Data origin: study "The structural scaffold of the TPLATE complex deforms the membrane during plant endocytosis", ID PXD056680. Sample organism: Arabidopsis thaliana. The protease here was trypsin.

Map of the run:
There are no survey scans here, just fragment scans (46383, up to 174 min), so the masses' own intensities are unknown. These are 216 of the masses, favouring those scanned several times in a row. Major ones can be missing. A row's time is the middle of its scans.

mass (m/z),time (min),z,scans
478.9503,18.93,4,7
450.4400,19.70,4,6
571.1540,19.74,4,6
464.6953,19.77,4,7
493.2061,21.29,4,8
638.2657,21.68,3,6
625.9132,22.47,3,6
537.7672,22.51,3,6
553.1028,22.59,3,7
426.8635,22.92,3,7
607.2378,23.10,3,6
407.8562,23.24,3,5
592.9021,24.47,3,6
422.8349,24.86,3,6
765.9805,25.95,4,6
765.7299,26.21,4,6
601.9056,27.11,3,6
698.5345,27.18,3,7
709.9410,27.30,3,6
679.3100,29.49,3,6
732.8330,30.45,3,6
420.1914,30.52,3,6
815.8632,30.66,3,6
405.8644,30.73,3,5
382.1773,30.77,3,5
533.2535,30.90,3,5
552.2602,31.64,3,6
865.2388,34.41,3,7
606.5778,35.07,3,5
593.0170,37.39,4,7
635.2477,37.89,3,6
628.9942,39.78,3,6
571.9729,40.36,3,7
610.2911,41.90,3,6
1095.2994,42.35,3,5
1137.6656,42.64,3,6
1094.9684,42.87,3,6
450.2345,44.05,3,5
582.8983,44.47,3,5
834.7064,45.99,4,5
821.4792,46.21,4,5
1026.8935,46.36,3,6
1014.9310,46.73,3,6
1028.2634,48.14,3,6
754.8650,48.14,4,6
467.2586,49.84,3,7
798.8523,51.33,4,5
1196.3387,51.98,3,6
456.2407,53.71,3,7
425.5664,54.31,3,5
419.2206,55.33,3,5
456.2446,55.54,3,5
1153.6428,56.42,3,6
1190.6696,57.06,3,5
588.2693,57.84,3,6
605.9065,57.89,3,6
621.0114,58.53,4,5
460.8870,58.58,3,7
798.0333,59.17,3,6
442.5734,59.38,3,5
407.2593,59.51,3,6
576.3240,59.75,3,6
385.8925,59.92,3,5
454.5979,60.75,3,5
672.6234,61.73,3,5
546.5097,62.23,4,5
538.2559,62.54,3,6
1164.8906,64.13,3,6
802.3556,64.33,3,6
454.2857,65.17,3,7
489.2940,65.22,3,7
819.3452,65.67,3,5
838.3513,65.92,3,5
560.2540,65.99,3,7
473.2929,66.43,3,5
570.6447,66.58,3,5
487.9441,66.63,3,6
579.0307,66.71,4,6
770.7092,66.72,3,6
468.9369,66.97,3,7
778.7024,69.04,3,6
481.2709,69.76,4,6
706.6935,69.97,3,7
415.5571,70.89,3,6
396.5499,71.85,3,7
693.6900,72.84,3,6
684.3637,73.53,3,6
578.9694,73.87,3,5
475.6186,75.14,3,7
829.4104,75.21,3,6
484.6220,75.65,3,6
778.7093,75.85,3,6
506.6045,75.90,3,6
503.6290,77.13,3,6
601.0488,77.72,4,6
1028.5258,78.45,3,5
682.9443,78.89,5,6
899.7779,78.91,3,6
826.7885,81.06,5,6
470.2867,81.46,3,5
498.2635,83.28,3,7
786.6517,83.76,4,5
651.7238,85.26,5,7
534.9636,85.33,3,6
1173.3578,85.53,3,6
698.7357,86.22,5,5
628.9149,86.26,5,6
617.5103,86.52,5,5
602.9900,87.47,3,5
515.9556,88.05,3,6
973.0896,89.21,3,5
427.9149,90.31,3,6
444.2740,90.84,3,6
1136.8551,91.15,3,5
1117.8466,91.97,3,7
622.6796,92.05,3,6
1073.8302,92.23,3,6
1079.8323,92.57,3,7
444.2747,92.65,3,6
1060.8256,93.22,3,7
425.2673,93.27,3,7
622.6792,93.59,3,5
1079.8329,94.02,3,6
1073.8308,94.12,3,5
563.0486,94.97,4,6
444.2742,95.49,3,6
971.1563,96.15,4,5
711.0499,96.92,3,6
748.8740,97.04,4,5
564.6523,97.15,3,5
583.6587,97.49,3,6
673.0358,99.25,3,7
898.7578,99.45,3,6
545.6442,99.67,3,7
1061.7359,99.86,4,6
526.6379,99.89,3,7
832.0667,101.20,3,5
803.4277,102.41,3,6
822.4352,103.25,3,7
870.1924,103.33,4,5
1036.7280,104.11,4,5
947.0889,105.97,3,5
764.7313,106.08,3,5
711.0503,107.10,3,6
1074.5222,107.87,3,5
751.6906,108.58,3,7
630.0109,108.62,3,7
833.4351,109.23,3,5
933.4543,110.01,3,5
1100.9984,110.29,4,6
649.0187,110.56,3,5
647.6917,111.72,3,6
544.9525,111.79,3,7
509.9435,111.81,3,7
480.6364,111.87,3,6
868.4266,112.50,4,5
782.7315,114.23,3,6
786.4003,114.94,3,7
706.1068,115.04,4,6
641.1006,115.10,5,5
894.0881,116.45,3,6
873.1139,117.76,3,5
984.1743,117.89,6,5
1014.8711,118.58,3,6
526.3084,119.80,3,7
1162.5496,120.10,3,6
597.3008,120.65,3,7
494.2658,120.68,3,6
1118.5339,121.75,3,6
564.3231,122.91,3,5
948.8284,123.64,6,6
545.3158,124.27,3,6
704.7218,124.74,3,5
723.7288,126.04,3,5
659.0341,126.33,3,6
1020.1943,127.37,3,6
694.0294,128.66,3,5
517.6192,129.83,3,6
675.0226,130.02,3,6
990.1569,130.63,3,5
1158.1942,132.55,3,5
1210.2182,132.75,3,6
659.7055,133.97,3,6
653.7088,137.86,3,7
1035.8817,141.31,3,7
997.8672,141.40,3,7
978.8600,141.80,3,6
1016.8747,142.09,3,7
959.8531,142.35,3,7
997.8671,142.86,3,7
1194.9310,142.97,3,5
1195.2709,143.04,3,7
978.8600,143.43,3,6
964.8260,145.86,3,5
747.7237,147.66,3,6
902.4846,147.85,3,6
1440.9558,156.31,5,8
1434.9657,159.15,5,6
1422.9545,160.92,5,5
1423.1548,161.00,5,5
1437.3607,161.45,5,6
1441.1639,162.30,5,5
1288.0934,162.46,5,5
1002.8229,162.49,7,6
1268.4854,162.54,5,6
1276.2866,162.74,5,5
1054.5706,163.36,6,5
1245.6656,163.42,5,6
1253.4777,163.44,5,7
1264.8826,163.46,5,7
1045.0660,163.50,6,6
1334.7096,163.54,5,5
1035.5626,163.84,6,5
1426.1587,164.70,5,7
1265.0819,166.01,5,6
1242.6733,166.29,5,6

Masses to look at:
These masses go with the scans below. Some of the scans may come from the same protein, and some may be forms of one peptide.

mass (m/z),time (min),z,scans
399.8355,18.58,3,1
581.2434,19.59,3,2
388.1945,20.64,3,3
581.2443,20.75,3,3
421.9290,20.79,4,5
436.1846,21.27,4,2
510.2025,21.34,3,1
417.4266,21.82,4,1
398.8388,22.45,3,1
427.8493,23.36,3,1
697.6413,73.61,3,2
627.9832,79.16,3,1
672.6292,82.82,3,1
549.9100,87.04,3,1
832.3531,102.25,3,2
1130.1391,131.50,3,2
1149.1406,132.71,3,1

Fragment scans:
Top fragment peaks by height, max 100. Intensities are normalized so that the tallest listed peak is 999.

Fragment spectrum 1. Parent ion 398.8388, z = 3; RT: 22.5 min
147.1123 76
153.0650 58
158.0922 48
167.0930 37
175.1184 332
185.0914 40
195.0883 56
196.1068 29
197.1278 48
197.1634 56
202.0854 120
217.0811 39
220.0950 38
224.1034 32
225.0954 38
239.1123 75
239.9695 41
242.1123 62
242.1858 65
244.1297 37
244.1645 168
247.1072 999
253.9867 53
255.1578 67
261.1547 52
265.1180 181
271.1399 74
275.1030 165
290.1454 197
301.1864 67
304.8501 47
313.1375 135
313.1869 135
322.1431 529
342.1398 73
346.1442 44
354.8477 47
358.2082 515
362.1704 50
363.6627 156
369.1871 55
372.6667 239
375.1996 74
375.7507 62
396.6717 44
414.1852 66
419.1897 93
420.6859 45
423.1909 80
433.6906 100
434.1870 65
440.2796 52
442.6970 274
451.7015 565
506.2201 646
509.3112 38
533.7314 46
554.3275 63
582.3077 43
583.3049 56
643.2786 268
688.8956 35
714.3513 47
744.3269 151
Assignment: EYGTTHSEDR
Certainty: confident
Other candidates: none in contention
Source protein: Calcium-binding EF hand family protein (ATEH1, Q9LM78)
Annotation: 158.0922: y1-NH3 | 175.1184: y1 | 217.0811: int SE | 239.1123: int TH | 265.1180: a2 | 275.1030: b2-H2O | 290.1454: y2 | 313.1375: y5-H2O++ | 322.1431: y5++ | 363.6627: y6-H2O++ | 372.6667: y6++ | 414.1852: y7-H2O++ | 419.1897: y3 | 423.1909: y7++ | 442.6970: y8-H2O++ | 451.7015: y8++ | 506.2201: y4 | 643.2786: y5 | 744.3269: y6

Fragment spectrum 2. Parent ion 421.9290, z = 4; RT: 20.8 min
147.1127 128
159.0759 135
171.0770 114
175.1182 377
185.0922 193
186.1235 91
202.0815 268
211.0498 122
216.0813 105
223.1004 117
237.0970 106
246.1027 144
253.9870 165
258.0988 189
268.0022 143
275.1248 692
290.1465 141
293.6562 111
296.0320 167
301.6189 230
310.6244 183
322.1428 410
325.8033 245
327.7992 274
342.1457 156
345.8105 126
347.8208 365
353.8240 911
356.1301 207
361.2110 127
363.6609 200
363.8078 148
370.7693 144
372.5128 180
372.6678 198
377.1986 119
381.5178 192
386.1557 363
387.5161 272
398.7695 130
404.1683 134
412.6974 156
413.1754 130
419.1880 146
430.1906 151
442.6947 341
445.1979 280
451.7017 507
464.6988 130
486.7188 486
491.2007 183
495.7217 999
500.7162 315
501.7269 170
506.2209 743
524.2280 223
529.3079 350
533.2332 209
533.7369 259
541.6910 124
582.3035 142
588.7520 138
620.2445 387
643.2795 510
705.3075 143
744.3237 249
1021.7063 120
Against scan 1, the neutral mass is about 490.19 Da heavier. The peaks in common include scan 1's y2, y3, y4, y5, y5++, y6, y6++ and y8++.
Assignment: HHESEYGTTHSEDR
Certainty: confident
Other candidates: none in contention
Source protein: Calcium-binding EF hand family protein (ATEH1, Q9LM78)
Annotation: 159.0759: int GT | 175.1182: y1 | 237.0970: b4-H2O++ | 246.1027: b4++ | 275.1248: b2 | 290.1465: y2 | 301.6189: b5-H2O++ | 310.6244: b5++ | 322.1428: y5++ | 363.6609: y6-H2O++ | 372.6678: y6++ | 386.1557: b3-H2O | 404.1683: b3 | 419.1880: y3 | 442.6947: y8-H2O++ | 451.7017: y8++ | 491.2007: b4 | 506.2209: y4 | 524.2280: y9-H2O++ | 533.2332: y9++ | 533.7369: y9++ iso1 | 588.7520: y10-H2O++ | 620.2445: b5 | 643.2795: y5 | 744.3237: y6

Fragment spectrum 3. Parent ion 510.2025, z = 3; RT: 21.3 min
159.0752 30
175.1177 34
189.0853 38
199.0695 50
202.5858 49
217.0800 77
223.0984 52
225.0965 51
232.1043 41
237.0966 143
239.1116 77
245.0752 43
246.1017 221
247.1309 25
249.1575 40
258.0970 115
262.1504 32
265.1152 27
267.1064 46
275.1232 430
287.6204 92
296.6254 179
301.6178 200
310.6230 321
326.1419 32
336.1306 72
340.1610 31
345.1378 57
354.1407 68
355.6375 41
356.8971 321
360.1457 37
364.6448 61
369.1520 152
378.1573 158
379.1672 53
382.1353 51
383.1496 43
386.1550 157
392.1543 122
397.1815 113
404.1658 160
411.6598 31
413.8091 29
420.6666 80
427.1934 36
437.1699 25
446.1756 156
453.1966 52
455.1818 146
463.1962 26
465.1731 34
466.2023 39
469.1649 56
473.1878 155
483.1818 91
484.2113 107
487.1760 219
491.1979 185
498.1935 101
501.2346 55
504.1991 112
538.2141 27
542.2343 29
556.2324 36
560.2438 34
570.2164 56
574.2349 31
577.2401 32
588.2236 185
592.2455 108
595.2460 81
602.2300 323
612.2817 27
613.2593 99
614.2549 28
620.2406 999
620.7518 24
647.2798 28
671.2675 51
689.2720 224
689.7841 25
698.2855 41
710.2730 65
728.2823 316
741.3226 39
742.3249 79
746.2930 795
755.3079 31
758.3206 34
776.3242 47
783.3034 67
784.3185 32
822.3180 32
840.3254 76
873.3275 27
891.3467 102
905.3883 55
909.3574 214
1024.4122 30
Against scan 2, the neutral mass is about 156.10 Da lighter. Shared peaks include that scan's b2, b3, b4, b4++, b5 and b5++. Moved by the same mass, divided by the ion's charge: that scan's y5 to 487.1760 (y4 here), y6 to 588.2236 (y5 here), y9++ to 455.1818 (y8++ here).
Assignment: HHESEYGTTHSED
Certainty: confident
Other candidates: none in contention
Source protein: Calcium-binding EF hand family protein (ATEH1, Q9LM78)
Annotation: 159.0752: int GT | 189.0853: int ES-CO | 199.0695: int ES-H2O | 202.5858: b3++ | 217.0800: int ES | 225.0965: int HS | 237.0966: b4-H2O++ | 239.1116: int TH | 245.0752: y2-H2O | 246.1017: b4++ | 247.1309: a2 | 267.1064: int HE | 275.1232: b2 | 301.6178: b5-H2O++ | 310.6230: b5++ | 326.1419: int THS | 336.1306: y6-H2O++ | 340.1610: int TTH | 345.1378: y6++ | 354.1407: int HES | 364.6448: y7-H2O++ | 383.1496: b6-H2O++ | 386.1550: b3-H2O | 392.1543: b6++ | 397.1815: int GTTH | 404.1658: b3 | 411.6598: b7-H2O++ | 420.6666: b7++ | 427.1934: int TTHS | 446.1756: y8-H2O++ | 455.1818: y8++ | 469.1649: y4-H2O | 473.1878: b4-H2O | 483.1818: int HESE | 487.1760: y4 | 491.1979: b4 | 504.1991: precursor-H2O+++ | 570.2164: y5-H2O | 588.2236: y5 | 592.2455: a5 | 602.2300: b5-H2O | 620.2406: b5 | 671.2675: y6-H2O | 689.2720: y6 | 698.2855: b12++ | 728.2823: y7-H2O | 746.2930: y7 | 755.3079: a6 | 783.3034: b6 | 822.3180: b7-H2O | 840.3254: b7 | 891.3467: y8-H2O | 909.3574: y8 | 1024.4122: b9-H2O

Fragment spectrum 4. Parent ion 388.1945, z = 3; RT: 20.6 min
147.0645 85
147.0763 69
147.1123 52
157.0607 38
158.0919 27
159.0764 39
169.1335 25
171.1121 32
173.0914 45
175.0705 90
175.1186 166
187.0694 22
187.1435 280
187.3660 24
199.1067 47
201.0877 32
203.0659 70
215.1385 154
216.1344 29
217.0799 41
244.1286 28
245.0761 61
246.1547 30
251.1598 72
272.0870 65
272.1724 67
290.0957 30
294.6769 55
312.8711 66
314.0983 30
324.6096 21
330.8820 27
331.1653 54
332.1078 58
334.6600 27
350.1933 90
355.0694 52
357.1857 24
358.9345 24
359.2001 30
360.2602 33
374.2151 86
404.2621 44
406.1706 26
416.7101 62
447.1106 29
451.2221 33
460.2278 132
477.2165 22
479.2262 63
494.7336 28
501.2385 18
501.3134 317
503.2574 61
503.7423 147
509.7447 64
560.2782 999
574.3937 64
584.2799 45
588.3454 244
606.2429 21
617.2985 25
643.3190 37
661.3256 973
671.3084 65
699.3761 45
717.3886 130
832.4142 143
Assignment: (cam)-VSSDESPTKR
Certainty: fairly confident
Other candidates: none in contention
Source protein: Calcium-binding EF hand family protein (ATEH1, Q9LM78)
Annotation: 158.0919: y1-NH3 | 175.1186: y1 | 216.1344: a2 | 244.1286: b2 | 251.1598: y4++ | 272.0870: int SSD-H2O | 290.0957: int SSD | 294.6769: y5++ | 314.0983: int SDE-H2O | 331.1653: b3 | 332.1078: int SDE | 350.1933: y6-H2O++ | 359.2001: y6++ | 404.2621: y3 | 416.7101: y7++ | 451.2221: y8-H2O++ | 460.2278: y8++ | 494.7336: b9++ | 501.3134: y4 | 503.7423: y9++ | 588.3454: y5 | 699.3761: y6-H2O | 717.3886: y6 | 832.4142: y7

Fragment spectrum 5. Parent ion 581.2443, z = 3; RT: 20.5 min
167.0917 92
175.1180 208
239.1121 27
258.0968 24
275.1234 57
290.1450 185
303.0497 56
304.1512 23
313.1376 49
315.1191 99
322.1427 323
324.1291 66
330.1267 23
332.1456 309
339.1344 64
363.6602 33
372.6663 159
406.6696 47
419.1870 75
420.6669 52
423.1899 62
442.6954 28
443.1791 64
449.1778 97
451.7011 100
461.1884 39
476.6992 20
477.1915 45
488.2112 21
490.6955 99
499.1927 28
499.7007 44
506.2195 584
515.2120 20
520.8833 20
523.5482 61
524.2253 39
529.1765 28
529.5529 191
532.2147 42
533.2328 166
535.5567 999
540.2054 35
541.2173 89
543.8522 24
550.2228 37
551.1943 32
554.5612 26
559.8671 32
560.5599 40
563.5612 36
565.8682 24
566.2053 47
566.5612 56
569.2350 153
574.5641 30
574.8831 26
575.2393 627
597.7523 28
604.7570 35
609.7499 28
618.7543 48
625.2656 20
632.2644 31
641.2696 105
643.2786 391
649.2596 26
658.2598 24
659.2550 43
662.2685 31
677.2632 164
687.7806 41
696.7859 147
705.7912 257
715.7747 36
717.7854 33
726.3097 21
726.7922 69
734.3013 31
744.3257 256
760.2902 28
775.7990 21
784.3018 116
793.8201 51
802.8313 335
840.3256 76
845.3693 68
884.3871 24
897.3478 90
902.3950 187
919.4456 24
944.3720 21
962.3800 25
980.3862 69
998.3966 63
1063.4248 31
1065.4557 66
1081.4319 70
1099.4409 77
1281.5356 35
Relative to scan 2, this peptide measures about 57.02 Da heavier. The peaks in common include that scan's y3, y4, y5, y5++, y6, y6++, y8++ and y9++. Moved by the same mass, divided by the ion's charge: scan 2's b2 to 332.1456, b3 to 461.1884, b5 to 677.2632, b5++ to 339.1344.
Assignment: HH(cam)ESEYGTTHSEDR
Certainty: leaning
Other candidates: H(cam)HESEYGTTHSEDR, doubtful
The fragments leave the site open.
Source protein: Calcium-binding EF hand family protein (ATEH1, Q9LM78), if the peptide is right
Annotation, assuming the first: 175.1180: y1 | 239.1121: int TH | 290.1450: y2 | 304.1512: a2 | 313.1376: y5-H2O++ | 322.1427: y5++ | 324.1291: int H(cam)E | 330.1267: b5-H2O++ | 332.1456: b2 | 339.1344: b5++ | 363.6602: y6-H2O++ | 372.6663: y6++ | 419.1870: y3 | 420.6669: b6++ | 423.1899: y7++ | 442.6954: y8-H2O++ | 443.1791: b3-H2O | 449.1778: b7++ | 451.7011: y8++ | 461.1884: b3 | 488.2112: y4-H2O | 490.6955: b8-H2O++ | 499.7007: b8++ | 506.2195: y4 | 524.2253: y9-H2O++ | 533.2328: y9++ | 535.5567: y13+++ | 540.2054: int H(cam)ESE | 541.2173: b9-H2O++ | 550.2228: b9++ | 575.2393: precursor-H2O+++ | 597.7523: y10++ | 609.7499: b10-H2O++ | 618.7543: b10++ | 625.2656: y5-H2O | 632.2644: y11-H2O++ | 641.2696: y11++ | 643.2786: y5 | 659.2550: b5-H2O | 662.2685: b11++ | 677.2632: b5 | 696.7859: y12-H2O++ | 705.7912: y12++ | 717.7854: b12-H2O++ | 726.3097: y6-H2O | 726.7922: b12++ | 744.3257: y6 | 784.3018: b13++ | 793.8201: y13-H2O++ | 802.8313: y13++ | 840.3256: b6 | 845.3693: y7 | 884.3871: y8-H2O | 897.3478: b7 | 902.3950: y8 | 980.3862: b8-H2O | 998.3966: b8 | 1065.4557: y9 | 1081.4319: b9-H2O | 1099.4409: b9 | 1281.5356: y11

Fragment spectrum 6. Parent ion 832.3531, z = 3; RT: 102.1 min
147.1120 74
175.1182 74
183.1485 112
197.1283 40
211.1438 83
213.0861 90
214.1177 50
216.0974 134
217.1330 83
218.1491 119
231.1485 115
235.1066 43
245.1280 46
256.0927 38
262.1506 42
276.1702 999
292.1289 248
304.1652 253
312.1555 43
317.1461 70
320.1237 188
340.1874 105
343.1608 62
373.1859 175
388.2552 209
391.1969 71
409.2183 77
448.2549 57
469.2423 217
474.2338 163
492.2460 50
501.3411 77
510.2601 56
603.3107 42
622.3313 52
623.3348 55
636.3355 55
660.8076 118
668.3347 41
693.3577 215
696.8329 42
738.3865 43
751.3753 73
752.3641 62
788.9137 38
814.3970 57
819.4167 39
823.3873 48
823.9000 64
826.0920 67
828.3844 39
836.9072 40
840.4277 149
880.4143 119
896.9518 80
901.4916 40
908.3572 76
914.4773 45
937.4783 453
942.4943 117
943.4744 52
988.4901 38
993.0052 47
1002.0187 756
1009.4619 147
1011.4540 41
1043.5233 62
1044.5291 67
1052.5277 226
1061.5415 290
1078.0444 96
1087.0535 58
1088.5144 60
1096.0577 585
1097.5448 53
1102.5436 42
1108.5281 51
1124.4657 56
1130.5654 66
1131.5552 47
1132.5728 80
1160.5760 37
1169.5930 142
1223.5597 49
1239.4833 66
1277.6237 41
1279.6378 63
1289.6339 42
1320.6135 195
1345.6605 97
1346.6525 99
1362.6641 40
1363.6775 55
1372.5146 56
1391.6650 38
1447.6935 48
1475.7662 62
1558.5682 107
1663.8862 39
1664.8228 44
Assignment: (cam)-DFSGSHGYSFDDADPFGSTGPFK
Certainty: doubtful
Other candidates: D(cam)FSGSHGYSFDDADPFGSTGPFK, doubtful
The fragments leave the site open.
Source protein: Calcium-binding EF hand family protein (ATEH1, Q9LM78), if the peptide is right
Annotation, assuming the first: 147.1120: y1 | 276.1702: y2-H2O | 292.1289: a2 | 320.1237: b2 | 448.2549: y4 | 469.2423: y9++ | 636.3355: y6 | 693.3577: y7 | 840.4277: y8 | 908.3572: b8 | 937.4783: y9 | 1239.4833: b11-H2O | 1372.5146: b12 | 1558.5682: b14

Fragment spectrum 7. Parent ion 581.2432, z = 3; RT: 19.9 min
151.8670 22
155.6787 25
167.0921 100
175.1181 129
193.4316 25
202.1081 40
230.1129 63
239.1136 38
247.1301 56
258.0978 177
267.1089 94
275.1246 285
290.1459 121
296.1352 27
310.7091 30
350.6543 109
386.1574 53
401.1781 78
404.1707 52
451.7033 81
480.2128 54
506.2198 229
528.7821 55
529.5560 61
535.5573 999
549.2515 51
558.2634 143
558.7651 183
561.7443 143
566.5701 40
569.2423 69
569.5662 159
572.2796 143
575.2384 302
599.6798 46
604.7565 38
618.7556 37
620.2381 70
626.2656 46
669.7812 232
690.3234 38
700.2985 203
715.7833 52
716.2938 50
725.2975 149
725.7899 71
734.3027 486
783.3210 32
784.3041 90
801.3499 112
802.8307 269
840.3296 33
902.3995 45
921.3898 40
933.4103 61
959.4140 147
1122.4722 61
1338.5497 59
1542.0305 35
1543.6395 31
Compared with scan 2, the neutral mass is about 57.02 Da heavier. The peaks in common include scan 2's b2, b3, b5, y1, y2 and y4. Shifted by that mass, divided by the ion's charge: scan 2's y5 to 700.2985, y5++ to 350.6543, y6 to 801.3499, y6++ to 401.1781, y8++ to 480.2128.
Assignment: HHESEYGTTH(cam)SEDR
Certainty: fairly confident
Other candidates: none in contention
Source protein: Calcium-binding EF hand family protein (ATEH1, Q9LM78)
Annotation: 175.1181: y1 | 239.1136: int HE-CO | 247.1301: a2 | 267.1089: int HE | 275.1246: b2 | 290.1459: y2 | 296.1352: int TH(cam) | 350.6543: y5++ | 386.1574: b3-H2O | 401.1781: y6++ | 404.1707: b3 | 451.7033: y7++ | 480.2128: y8++ | 506.2198: y4 | 535.5573: y13+++ | 561.7443: y9++ | 575.2384: precursor-H2O+++ | 618.7556: b10++ | 620.2381: b5 | 626.2656: y10++ | 669.7812: y11++ | 700.2985: y5 | 725.2975: y12-H2O++ | 725.7899: y12-NH3++ | 734.3027: y12++ | 784.3041: b13++ | 801.3499: y6 | 802.8307: y13++ | 840.3296: b7 | 902.3995: y7 | 959.4140: y8 | 1122.4722: y9 | 1338.5497: y11

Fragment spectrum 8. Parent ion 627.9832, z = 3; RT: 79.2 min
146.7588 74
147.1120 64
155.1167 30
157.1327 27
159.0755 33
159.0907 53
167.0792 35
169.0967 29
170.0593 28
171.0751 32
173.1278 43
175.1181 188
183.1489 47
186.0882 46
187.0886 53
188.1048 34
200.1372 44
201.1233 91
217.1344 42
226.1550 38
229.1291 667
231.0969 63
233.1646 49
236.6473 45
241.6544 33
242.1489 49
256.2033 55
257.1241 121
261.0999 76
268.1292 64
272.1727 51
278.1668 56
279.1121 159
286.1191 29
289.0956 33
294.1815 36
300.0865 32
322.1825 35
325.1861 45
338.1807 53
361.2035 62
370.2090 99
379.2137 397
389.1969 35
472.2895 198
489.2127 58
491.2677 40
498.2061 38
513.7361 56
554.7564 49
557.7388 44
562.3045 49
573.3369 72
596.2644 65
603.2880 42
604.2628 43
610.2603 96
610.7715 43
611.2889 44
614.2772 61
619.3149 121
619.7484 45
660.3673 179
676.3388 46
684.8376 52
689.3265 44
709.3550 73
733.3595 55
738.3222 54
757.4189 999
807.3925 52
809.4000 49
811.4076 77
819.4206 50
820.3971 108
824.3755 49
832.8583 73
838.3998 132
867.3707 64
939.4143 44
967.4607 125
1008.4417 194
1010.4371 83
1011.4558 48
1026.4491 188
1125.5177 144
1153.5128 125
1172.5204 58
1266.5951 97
Assignment: KSQFAFDDSVPSTPLSR
Certainty: confident
Other candidates: none in contention
Source protein: Calcium-binding EF hand family protein (ATEH1, Q9LM78)
Annotation: 175.1181: y1 | 236.6473: y4++ | 278.1668: y5-H2O++ | 370.2090: y7-H2O++ | 379.2137: y7++ | 472.2895: y4 | 491.2677: b4 | 513.7361: b9++ | 554.7564: b10-NH3++ | 562.3045: b5 | 573.3369: y5 | 603.2880: b11-NH3++ | 660.3673: y6 | 709.3550: b6 | 757.4189: y7 | 939.4143: b8 | 1008.4417: b9-H2O | 1026.4491: b9 | 1125.5177: b10

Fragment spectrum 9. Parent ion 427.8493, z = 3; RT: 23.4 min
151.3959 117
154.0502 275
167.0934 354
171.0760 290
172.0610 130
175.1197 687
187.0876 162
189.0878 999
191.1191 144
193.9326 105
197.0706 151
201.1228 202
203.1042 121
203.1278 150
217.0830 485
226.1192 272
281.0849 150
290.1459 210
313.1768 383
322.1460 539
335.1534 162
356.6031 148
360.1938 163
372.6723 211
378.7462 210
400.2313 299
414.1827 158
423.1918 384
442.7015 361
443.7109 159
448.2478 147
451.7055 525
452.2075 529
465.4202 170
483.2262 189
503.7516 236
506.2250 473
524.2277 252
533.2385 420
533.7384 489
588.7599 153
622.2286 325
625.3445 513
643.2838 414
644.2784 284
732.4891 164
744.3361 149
Against scan 1, the neutral mass is about 87.03 Da heavier. Recurring here: that scan's y2, y4, y5, y5++, y6, y6++, y7++ and y8++.
Assignment: SEYGTTHSEDR
Certainty: confident
Other candidates: none in contention
Source protein: Calcium-binding EF hand family protein (ATEH1, Q9LM78)
Annotation: 175.1197: y1 | 189.0878: a2 | 203.1042: int TT | 217.0830: b2 | 290.1459: y2 | 322.1460: y5++ | 372.6723: y6++ | 414.1827: y7-H2O++ | 423.1918: y7++ | 442.7015: y8-H2O++ | 451.7055: y8++ | 452.2075: y8++ iso1 | 506.2250: y4 | 524.2277: y9-H2O++ | 533.2385: y9++ | 533.7384: y9++ iso1 | 588.7599: y10-H2O++ | 643.2838: y5 | 744.3361: y6

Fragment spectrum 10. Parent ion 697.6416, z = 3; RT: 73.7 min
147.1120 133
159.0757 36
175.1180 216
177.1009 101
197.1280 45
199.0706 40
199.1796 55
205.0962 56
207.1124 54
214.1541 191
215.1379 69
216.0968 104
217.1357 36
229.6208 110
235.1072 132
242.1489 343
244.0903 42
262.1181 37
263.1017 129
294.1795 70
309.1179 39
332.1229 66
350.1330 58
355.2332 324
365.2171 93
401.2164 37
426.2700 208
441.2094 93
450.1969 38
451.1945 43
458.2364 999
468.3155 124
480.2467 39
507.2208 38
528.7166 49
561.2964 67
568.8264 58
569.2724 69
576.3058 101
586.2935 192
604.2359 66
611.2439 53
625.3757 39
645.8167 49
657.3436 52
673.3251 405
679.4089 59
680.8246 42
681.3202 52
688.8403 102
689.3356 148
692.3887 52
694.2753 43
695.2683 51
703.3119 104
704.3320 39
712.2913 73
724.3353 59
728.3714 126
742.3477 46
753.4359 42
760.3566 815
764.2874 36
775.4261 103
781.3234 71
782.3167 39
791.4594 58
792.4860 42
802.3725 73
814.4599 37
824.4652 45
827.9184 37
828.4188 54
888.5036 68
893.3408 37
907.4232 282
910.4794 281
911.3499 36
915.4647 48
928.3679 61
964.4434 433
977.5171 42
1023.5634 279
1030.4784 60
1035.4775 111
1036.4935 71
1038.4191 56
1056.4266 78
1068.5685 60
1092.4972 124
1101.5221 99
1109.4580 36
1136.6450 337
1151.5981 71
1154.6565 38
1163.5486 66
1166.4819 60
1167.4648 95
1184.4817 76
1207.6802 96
Assignment: FDSFNTSEAGAGFSSQPE(cam)R
Certainty: leaning
Other candidates: none in contention
Source protein: Calcium-binding EF hand family protein (ATEH1, Q9LM78), if the peptide is right
Annotation: 175.1180: y1 | 177.1009: int GF-CO | 205.0962: int GF | 216.0968: int NT | 229.6208: y3++ | 235.1072: a2 | 262.1181: int FN | 263.1017: b2 | 332.1229: b3-H2O | 350.1330: b3 | 441.2094: y3-NH3 | 450.1969: int SFNT | 458.2364: y3 | 569.2724: y4-NH3 | 586.2935: y4 | 611.2439: b5 | 673.3251: y5 | 694.2753: b6-H2O | 695.2683: b6-NH3 | 712.2913: b6 | 742.3477: y6-H2O | 760.3566: y6 | 907.4232: y7 | 928.3679: b8 | 964.4434: y8 | 1035.4775: y9 | 1038.4191: b10-H2O | 1056.4266: b10 | 1092.4972: y10 | 1109.4580: b11-H2O | 1163.5486: y11 | 1166.4819: b12-H2O | 1167.4648: b12-NH3 | 1184.4817: b12

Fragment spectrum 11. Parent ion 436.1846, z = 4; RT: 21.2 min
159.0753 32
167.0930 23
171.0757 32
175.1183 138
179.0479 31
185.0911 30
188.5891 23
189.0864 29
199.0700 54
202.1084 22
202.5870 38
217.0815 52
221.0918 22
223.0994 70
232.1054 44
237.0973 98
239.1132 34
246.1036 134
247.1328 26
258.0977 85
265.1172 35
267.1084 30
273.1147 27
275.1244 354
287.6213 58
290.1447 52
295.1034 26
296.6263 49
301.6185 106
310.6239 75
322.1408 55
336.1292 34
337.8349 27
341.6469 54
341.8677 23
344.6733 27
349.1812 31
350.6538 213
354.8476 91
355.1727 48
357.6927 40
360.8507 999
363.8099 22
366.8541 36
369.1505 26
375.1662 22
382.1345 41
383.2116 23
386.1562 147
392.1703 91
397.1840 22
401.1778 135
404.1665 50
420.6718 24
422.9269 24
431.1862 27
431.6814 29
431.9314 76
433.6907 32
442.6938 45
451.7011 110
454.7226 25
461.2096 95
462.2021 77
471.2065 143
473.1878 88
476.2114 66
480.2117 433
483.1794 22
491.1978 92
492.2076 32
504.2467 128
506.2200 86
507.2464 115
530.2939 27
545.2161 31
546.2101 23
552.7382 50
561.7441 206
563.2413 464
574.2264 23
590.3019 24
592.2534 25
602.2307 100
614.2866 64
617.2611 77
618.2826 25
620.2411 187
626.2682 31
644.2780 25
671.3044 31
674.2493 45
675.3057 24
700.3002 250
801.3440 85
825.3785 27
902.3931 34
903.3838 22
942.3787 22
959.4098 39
Same neutral mass as scan 7, at another charge. A modification may sit on another residue here, which would move the fragments between the two sites. The peaks in common include that scan's y6, y6++, y7, y7++, y8, y8++, y9++ and y10++.
Assignment: HHESEYGTTHSE(cam)DR
Certainty: fairly confident
Other candidates: none in contention
Source protein: Calcium-binding EF hand family protein (ATEH1, Q9LM78)
Annotation: 159.0753: int GT | 175.1183: y1 | 189.0864: int ES-CO | 199.0700: int ES-H2O | 202.5870: b3++ | 217.0815: int ES | 221.0918: int YG | 237.0973: b4-H2O++ | 239.1132: int TH | 246.1036: b4++ | 247.1328: a2 | 267.1084: int HE | 275.1244: b2 | 290.1447: y2 | 301.6185: b5-H2O++ | 310.6239: b5++ | 322.1408: int YGT | 341.6469: y5-H2O++ | 350.6538: y5++ | 386.1562: b3-H2O | 392.1703: y6-H2O++ | 397.1840: int GTTH | 401.1778: y6++ | 404.1665: b3 | 420.6718: b7++ | 431.6814: precursor-H2O++++ | 431.9314: precursor-NH3++++ | 442.6938: y7-H2O++ | 451.7011: y7++ | 471.2065: y8-H2O++ | 473.1878: b4-H2O | 476.2114: y3 | 480.2117: y8++ | 483.1794: int HESE | 491.1978: b4 | 546.2101: y4-NH3 | 552.7382: y9-H2O++ | 561.7441: y9++ | 563.2413: y4 | 602.2307: b5-H2O | 617.2611: y10-H2O++ | 620.2411: b5 | 626.2682: y10++ | 700.3002: y5 | 801.3440: y6 | 902.3931: y7 | 959.4098: y8

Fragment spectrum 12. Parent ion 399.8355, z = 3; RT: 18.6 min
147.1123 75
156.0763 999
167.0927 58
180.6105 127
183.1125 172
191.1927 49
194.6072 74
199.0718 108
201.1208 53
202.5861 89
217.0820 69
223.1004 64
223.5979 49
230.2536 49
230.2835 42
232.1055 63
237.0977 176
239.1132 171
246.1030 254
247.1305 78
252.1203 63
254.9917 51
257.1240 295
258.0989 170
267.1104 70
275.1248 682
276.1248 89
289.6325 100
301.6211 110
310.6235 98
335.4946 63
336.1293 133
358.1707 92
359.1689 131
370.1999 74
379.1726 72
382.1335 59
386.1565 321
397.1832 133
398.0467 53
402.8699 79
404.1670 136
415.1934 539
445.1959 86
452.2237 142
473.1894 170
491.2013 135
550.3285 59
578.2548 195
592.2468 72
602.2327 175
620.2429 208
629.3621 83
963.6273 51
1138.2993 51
Relative to scan 3, this peptide measures about 331.10 Da lighter. Recurring here: that scan's b2, b3, b3++, b4, b4++, b5 and b5++. Moved by the same mass: that scan's y4 to 156.0763 (y1 here), y5 to 257.1240 (y2 here), y6 to 358.1707 (y3 here), y7 to 415.1934 (y4 here), y8 to 578.2548 (y5 here).
Assignment: HHESEYGTTH
Certainty: confident
Other candidates: none in contention
Source protein: Calcium-binding EF hand family protein (ATEH1, Q9LM78)
Annotation: 156.0763: y1 | 199.0718: int ES-H2O | 202.5861: b3++ | 217.0820: int ES | 237.0977: b4-H2O++ | 239.1132: y2-H2O | 246.1030: b4++ | 247.1305: a2 | 257.1240: y2 | 267.1104: int HE | 275.1248: b2 | 289.6325: y5++ | 301.6211: b5-H2O++ | 310.6235: b5++ | 358.1707: y3 | 386.1565: b3-H2O | 397.1832: y4-H2O | 404.1670: b3 | 415.1934: y4 | 473.1894: b4-H2O | 491.2013: b4 | 578.2548: y5 | 592.2468: a5 | 602.2327: b5-H2O | 620.2429: b5

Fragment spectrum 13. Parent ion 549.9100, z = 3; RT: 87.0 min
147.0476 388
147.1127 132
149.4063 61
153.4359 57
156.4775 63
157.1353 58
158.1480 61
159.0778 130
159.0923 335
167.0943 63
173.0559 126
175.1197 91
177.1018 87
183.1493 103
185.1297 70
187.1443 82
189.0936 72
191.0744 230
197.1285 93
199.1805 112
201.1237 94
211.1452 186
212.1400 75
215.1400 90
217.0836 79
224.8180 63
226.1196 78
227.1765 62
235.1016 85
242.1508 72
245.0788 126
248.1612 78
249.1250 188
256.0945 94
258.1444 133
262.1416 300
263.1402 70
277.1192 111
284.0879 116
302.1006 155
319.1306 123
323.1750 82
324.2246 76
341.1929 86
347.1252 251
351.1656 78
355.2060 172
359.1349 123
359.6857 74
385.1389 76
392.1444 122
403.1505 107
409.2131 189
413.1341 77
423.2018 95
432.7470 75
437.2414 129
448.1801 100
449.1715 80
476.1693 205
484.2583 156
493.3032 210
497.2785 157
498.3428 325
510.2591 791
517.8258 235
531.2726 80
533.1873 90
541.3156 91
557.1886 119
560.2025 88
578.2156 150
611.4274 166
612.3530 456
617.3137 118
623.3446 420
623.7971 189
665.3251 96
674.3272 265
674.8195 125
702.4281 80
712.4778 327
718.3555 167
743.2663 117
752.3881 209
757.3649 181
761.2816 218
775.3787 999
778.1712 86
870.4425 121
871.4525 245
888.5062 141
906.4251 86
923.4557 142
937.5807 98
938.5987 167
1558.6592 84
Assignment: FEDEGFGNEITFDK
Certainty: confident
Other candidates: none in contention
Source protein: Calcium-binding EF hand family protein (ATEH1, Q9LM78)
Annotation: 147.1127: y1 | 249.1250: a2 | 262.1416: y2 | 277.1192: b2 | 392.1444: b3 | 409.2131: y3 | 510.2591: y4 | 560.2025: b5-H2O | 578.2156: b5 | 623.3446: y5 | 752.3881: y6 | 906.4251: y8-NH3 | 923.4557: y8

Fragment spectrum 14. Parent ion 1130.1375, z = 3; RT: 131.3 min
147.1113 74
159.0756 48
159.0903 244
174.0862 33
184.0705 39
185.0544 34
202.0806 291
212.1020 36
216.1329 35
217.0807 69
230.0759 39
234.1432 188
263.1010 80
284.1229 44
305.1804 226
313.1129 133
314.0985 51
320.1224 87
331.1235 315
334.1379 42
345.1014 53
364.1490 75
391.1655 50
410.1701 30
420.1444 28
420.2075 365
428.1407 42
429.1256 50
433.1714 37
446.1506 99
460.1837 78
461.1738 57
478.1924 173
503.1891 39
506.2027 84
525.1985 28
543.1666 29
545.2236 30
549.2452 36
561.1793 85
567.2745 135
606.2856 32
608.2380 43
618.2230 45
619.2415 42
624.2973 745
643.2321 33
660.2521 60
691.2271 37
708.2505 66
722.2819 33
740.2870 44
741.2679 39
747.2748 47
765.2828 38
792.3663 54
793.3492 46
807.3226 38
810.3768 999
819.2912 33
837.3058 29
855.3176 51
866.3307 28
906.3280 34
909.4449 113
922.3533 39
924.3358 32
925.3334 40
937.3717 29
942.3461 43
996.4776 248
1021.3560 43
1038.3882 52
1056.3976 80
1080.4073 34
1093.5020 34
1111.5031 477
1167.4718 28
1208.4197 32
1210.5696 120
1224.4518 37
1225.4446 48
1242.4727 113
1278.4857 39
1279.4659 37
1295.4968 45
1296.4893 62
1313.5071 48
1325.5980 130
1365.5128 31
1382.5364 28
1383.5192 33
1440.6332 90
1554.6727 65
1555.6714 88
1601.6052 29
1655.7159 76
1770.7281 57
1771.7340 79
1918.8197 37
Assignment: NSEFFDDSNWASAFDTNDDVDSVWGFDASK
Certainty: confident
Other candidates: none in contention
Source protein: Calcium-binding EF hand family protein (ATEH1, Q9LM78)
Annotation: 147.1113: y1 | 159.0756: int AS | 159.0903: immonium W | 174.0862: a2 | 184.0705: b2-H2O | 185.0544: b2-NH3 | 202.0806: b2 | 216.1329: y2-H2O | 217.0807: int SE | 230.0759: int ND | 234.1432: y2 | 263.1010: int FD | 305.1804: y3 | 313.1129: b3-H2O | 314.0985: b3-NH3 | 320.1224: int GFD | 331.1235: b3 | 334.1379: int AFD | 345.1014: int NDD | 364.1490: int SEF | 410.1701: int FFD | 420.2075: y4 | 446.1506: int DTND | 460.1837: b4-H2O | 478.1924: b4 | 503.1891: int DSNW | 506.2027: int WGFD | 525.1985: int FFDD | 567.2745: y5 | 606.2856: y6-H2O | 608.2380: b5-NH3 | 624.2973: y6 | 722.2819: b6-H2O | 740.2870: b6 | 792.3663: y7-H2O | 793.3492: y7-NH3 | 810.3768: y7 | 837.3058: b7-H2O | 855.3176: b7 | 909.4449: y8 | 924.3358: b8-H2O | 942.3461: b8 | 996.4776: y9 | 1038.3882: b9-H2O | 1056.3976: b9 | 1093.5020: y10-H2O | 1111.5031: y10 | 1210.5696: y11 | 1224.4518: b10-H2O | 1225.4446: b10-NH3 | 1242.4727: b10 | 1295.4968: b11-H2O | 1296.4893: b11-NH3 | 1313.5071: b11 | 1325.5980: y12 | 1382.5364: b12-H2O | 1383.5192: b12-NH3 | 1440.6332: y13 | 1554.6727: y14 | 1555.6714: y14 iso1 | 1601.6052: b14-NH3 | 1655.7159: y15 | 1770.7281: y16 | 1771.7340: y16 iso1

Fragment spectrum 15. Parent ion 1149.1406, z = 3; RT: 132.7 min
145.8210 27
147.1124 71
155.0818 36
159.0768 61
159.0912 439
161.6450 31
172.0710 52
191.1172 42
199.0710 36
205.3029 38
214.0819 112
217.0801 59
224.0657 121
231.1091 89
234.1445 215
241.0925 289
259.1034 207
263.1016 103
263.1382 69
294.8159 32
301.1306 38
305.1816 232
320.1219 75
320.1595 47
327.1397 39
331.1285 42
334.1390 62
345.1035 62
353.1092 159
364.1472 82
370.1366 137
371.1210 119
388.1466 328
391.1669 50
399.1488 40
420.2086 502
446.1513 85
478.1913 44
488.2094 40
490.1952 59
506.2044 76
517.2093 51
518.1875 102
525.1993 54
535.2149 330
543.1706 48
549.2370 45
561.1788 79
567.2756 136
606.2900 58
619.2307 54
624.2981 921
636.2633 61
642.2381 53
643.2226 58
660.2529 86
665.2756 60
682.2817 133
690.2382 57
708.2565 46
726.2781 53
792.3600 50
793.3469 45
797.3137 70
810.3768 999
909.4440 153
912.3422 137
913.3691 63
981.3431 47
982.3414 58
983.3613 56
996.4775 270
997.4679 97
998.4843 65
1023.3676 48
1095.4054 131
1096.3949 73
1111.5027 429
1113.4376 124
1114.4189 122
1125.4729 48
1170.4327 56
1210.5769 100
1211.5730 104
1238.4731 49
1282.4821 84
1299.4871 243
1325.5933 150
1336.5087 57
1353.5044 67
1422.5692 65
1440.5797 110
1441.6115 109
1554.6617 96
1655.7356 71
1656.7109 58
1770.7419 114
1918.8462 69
Relative to scan 14, this peptide measures about 57.01 Da heavier. Shared peaks include scan 14's y7, y8, y9, y10, y11, y12, y14 and y16. Moved by the same mass: that scan's b4 to 535.2149, b6 to 797.3137, b7 to 912.3422, b10 to 1299.4871.
Assignment: (cam)-NSEFFDDSNWASAFDTNDDVDSVWGFDASK
Certainty: fairly confident
Other candidates: none in contention
Source protein: Calcium-binding EF hand family protein (ATEH1, Q9LM78)
Annotation: 147.1124: y1 | 159.0768: int AS | 159.0912: immonium W | 172.0710: b1 | 199.0710: int SE-H2O | 217.0801: int SE | 231.1091: a2 | 234.1445: y2 | 241.0925: b2-H2O | 259.1034: b2 | 263.1016: int FD | 301.1306: int NW | 305.1816: y3 | 320.1219: int GFD | 334.1390: int AFD | 345.1035: int NDD | 364.1472: int SEF | 370.1366: b3-H2O | 371.1210: b3-NH3 | 388.1466: b3 | 420.2086: y4 | 446.1513: int DTND | 478.1913: int FDTN | 506.2044: int WGFD | 517.2093: b4-H2O | 518.1875: b4-NH3 | 525.1993: int FFDD | 535.2149: b4 | 567.2756: y5 | 606.2900: y6-H2O | 624.2981: y6 | 682.2817: b5 | 792.3600: y7-H2O | 793.3469: y7-NH3 | 797.3137: b6 | 810.3768: y7 | 909.4440: y8 | 912.3422: b7 | 982.3414: b8-NH3 | 996.4775: y9 | 1095.4054: b9-H2O | 1096.3949: b9-NH3 | 1111.5027: y10 | 1210.5769: y11 | 1211.5730: y11 iso1 | 1299.4871: b10 | 1325.5933: y12 | 1353.5044: b11-NH3 | 1554.6617: y14 | 1770.7419: y16

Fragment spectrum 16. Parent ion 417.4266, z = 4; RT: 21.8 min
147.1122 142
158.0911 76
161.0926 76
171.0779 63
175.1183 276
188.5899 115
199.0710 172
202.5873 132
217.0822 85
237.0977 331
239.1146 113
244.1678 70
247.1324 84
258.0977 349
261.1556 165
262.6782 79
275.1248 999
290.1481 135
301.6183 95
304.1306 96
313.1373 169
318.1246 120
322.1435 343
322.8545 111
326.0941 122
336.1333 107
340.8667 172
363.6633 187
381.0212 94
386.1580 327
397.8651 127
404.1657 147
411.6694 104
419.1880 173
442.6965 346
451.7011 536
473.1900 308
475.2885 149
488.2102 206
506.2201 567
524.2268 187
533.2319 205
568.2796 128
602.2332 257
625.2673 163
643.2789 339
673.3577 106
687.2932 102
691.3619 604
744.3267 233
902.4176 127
Relative to scan 2, the neutral mass is about 18.01 Da lighter. The peaks in common include that scan's y2, y3, y4, y5, y5++, y6, y8++ and y9++. Moved by the same mass, divided by the ion's charge: that scan's b4 to 473.1900, b4++ to 237.0977, b5 to 602.2332, b5++ to 301.6183.
Assignment: HHES(-h2o)EYGTTHSEDR
Certainty: leaning
Other candidates: HHESE(-h2o)YGTTHSEDR, doubtful; HHE(-h2o)SEYGTTHSEDR, doubtful
The fragments leave the site open.
Source protein: Calcium-binding EF hand family protein (ATEH1, Q9LM78)
Annotation, assuming the first: 158.0911: y1-NH3 | 171.0779: int ES(-h2o)-CO | 175.1183: y1 | 199.0710: int ES(-h2o) | 202.5873: b3++ | 217.0822: int SE | 237.0977: b4++ | 239.1146: int TH | 247.1324: a2 | 275.1248: b2 | 290.1481: y2 | 301.6183: b5++ | 313.1373: y5-H2O++ | 322.1435: y5++ | 363.6633: y6-H2O++ | 386.1580: b3-H2O | 404.1657: b3 | 419.1880: y3 | 442.6965: y8-H2O++ | 451.7011: y8++ | 473.1900: b4 | 488.2102: y4-H2O | 506.2201: y4 | 524.2268: y9-H2O++ | 533.2319: y9++ | 602.2332: b5 | 625.2673: y5-H2O | 643.2789: y5 | 744.3267: y6

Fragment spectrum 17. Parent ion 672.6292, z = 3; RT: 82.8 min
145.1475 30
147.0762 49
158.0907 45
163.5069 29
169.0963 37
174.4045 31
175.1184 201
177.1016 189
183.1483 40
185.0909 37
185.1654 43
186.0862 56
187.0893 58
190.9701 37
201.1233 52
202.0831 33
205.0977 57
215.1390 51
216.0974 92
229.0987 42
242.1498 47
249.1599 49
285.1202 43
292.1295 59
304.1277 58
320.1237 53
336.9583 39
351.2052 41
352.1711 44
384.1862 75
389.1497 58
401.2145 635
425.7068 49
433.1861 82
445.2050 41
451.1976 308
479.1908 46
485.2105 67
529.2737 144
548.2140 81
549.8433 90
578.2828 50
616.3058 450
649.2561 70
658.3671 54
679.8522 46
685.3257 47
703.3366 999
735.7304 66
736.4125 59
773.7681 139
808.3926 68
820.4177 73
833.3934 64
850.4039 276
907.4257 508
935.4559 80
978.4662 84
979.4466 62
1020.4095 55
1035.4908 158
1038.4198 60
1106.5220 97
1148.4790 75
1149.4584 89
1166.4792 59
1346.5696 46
Assignment: FD(-h2o)SFNTSEAGAGFSSQPER
Certainty: doubtful
Other candidates: FDSFNTS(-h2o)EAGAGFSSQPER, doubtful; FDS(-h2o)FNTSEAGAGFSSQPER, doubtful; FDSFNT(-h2o)SEAGAGFSSQPER, doubtful
The fragments leave the site open.
Source protein: Calcium-binding EF hand family protein (ATEH1, Q9LM78), if the peptide is right
Annotation, assuming the first: 158.0907: y1-NH3 | 175.1184: y1 | 177.1016: int GF-CO | 186.0862: int GAG | 205.0977: int GF | 216.0974: int NT | 292.1295: int GFS | 304.1277: a3 | 352.1711: y6++ | 384.1862: y3-NH3 | 401.2145: y3 | 425.7068: y7++ | 451.1976: a4 | 479.1908: b4 | 529.2737: y4 | 616.3058: y5 | 685.3257: y6-H2O | 703.3366: y6 | 850.4039: y7 | 907.4257: y8 | 978.4662: y9 | 1020.4095: b10-H2O | 1035.4908: y10 | 1038.4198: b10 | 1106.5220: y11 | 1148.4790: b12-H2O | 1149.4584: b12-NH3 | 1166.4792: b12

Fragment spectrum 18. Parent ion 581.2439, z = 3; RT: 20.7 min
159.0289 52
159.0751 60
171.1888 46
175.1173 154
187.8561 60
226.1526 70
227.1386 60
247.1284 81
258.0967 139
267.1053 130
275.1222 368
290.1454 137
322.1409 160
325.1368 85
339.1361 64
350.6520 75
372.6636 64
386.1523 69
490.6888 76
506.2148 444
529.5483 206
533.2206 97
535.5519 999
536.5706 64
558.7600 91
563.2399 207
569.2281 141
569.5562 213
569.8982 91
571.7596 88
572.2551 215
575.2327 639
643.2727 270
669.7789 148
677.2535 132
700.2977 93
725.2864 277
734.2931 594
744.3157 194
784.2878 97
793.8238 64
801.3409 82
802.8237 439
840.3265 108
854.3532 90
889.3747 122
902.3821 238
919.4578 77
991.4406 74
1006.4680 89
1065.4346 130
Same neutral mass as scan 11, at another charge and at about the same time. A modification may sit on another residue here, which would move the fragments between the two sites. The peaks in common include that scan's b2, y1 and y2.
Assignment: HHESE(cam)YGTTHSEDR
Certainty: leaning
Other candidates: none in contention
Source protein: Calcium-binding EF hand family protein (ATEH1, Q9LM78), if the peptide is right
Annotation: 159.0751: int GT | 175.1173: y1 | 247.1284: a2 | 267.1053: int HE | 275.1222: b2 | 290.1454: y2 | 322.1409: y5++ | 339.1361: b5++ | 372.6636: y6++ | 386.1523: b3-H2O | 490.6888: b8-H2O++ | 506.2148: y4 | 533.2206: y9++ | 535.5519: y13+++ | 575.2327: precursor-H2O+++ | 643.2727: y5 | 669.7789: y11++ | 677.2535: b5 | 725.2864: y12-H2O++ | 734.2931: y12++ | 744.3157: y6 | 784.2878: b13++ | 793.8238: y13-H2O++ | 802.8237: y13++ | 840.3265: b6 | 902.3821: y8 | 1065.4346: y9

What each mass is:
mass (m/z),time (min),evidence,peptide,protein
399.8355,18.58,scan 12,HHESEYGTTH,ATEH1
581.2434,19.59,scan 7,HHESEYGTTH(cam)SEDR,ATEH1
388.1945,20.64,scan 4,(cam)-VSSDESPTKR,ATEH1
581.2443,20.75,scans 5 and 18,HHESE(cam)YGTTHSEDR (uncertain),"ATEH1, if the peptide is right"
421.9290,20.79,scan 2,HHESEYGTTHSEDR,ATEH1
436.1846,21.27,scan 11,HHESEYGTTHSE(cam)DR,ATEH1
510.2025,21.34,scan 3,HHESEYGTTHSED,ATEH1
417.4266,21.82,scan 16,HHES(-h2o)EYGTTHSEDR (site uncertain),ATEH1
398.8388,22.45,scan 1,EYGTTHSEDR,ATEH1
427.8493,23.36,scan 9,SEYGTTHSEDR,ATEH1
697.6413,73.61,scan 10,FDSFNTSEAGAGFSSQPE(cam)R (uncertain),"ATEH1, if the peptide is right"
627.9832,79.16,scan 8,KSQFAFDDSVPSTPLSR,ATEH1
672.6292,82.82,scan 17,FD(-h2o)SFNTSEAGAGFSSQPER (only a guess),"ATEH1, if the peptide is right"
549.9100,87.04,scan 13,FEDEGFGNEITFDK,ATEH1
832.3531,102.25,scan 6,(cam)-DFSGSHGYSFDDADPFGSTGPFK (only a guess),"ATEH1, if the peptide is right"
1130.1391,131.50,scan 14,NSEFFDDSNWASAFDTNDDVDSVWGFDASK,ATEH1
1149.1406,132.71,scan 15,(cam)-NSEFFDDSNWASAFDTNDDVDSVWGFDASK,ATEH1

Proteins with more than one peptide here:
- Scans 1, 2, 3, 4, 7, 8, 9, 11, 12, 13, 14, 15 and 16: 9 peptides of Calcium-binding EF hand family protein (ATEH1, Q9LM78). These scans cover residues 704-717, 759-772, 796-825, 858-874 and 1003-1012 of its 1019 residues. Scans 5, 6, 10, 17 and 18 may belong here too.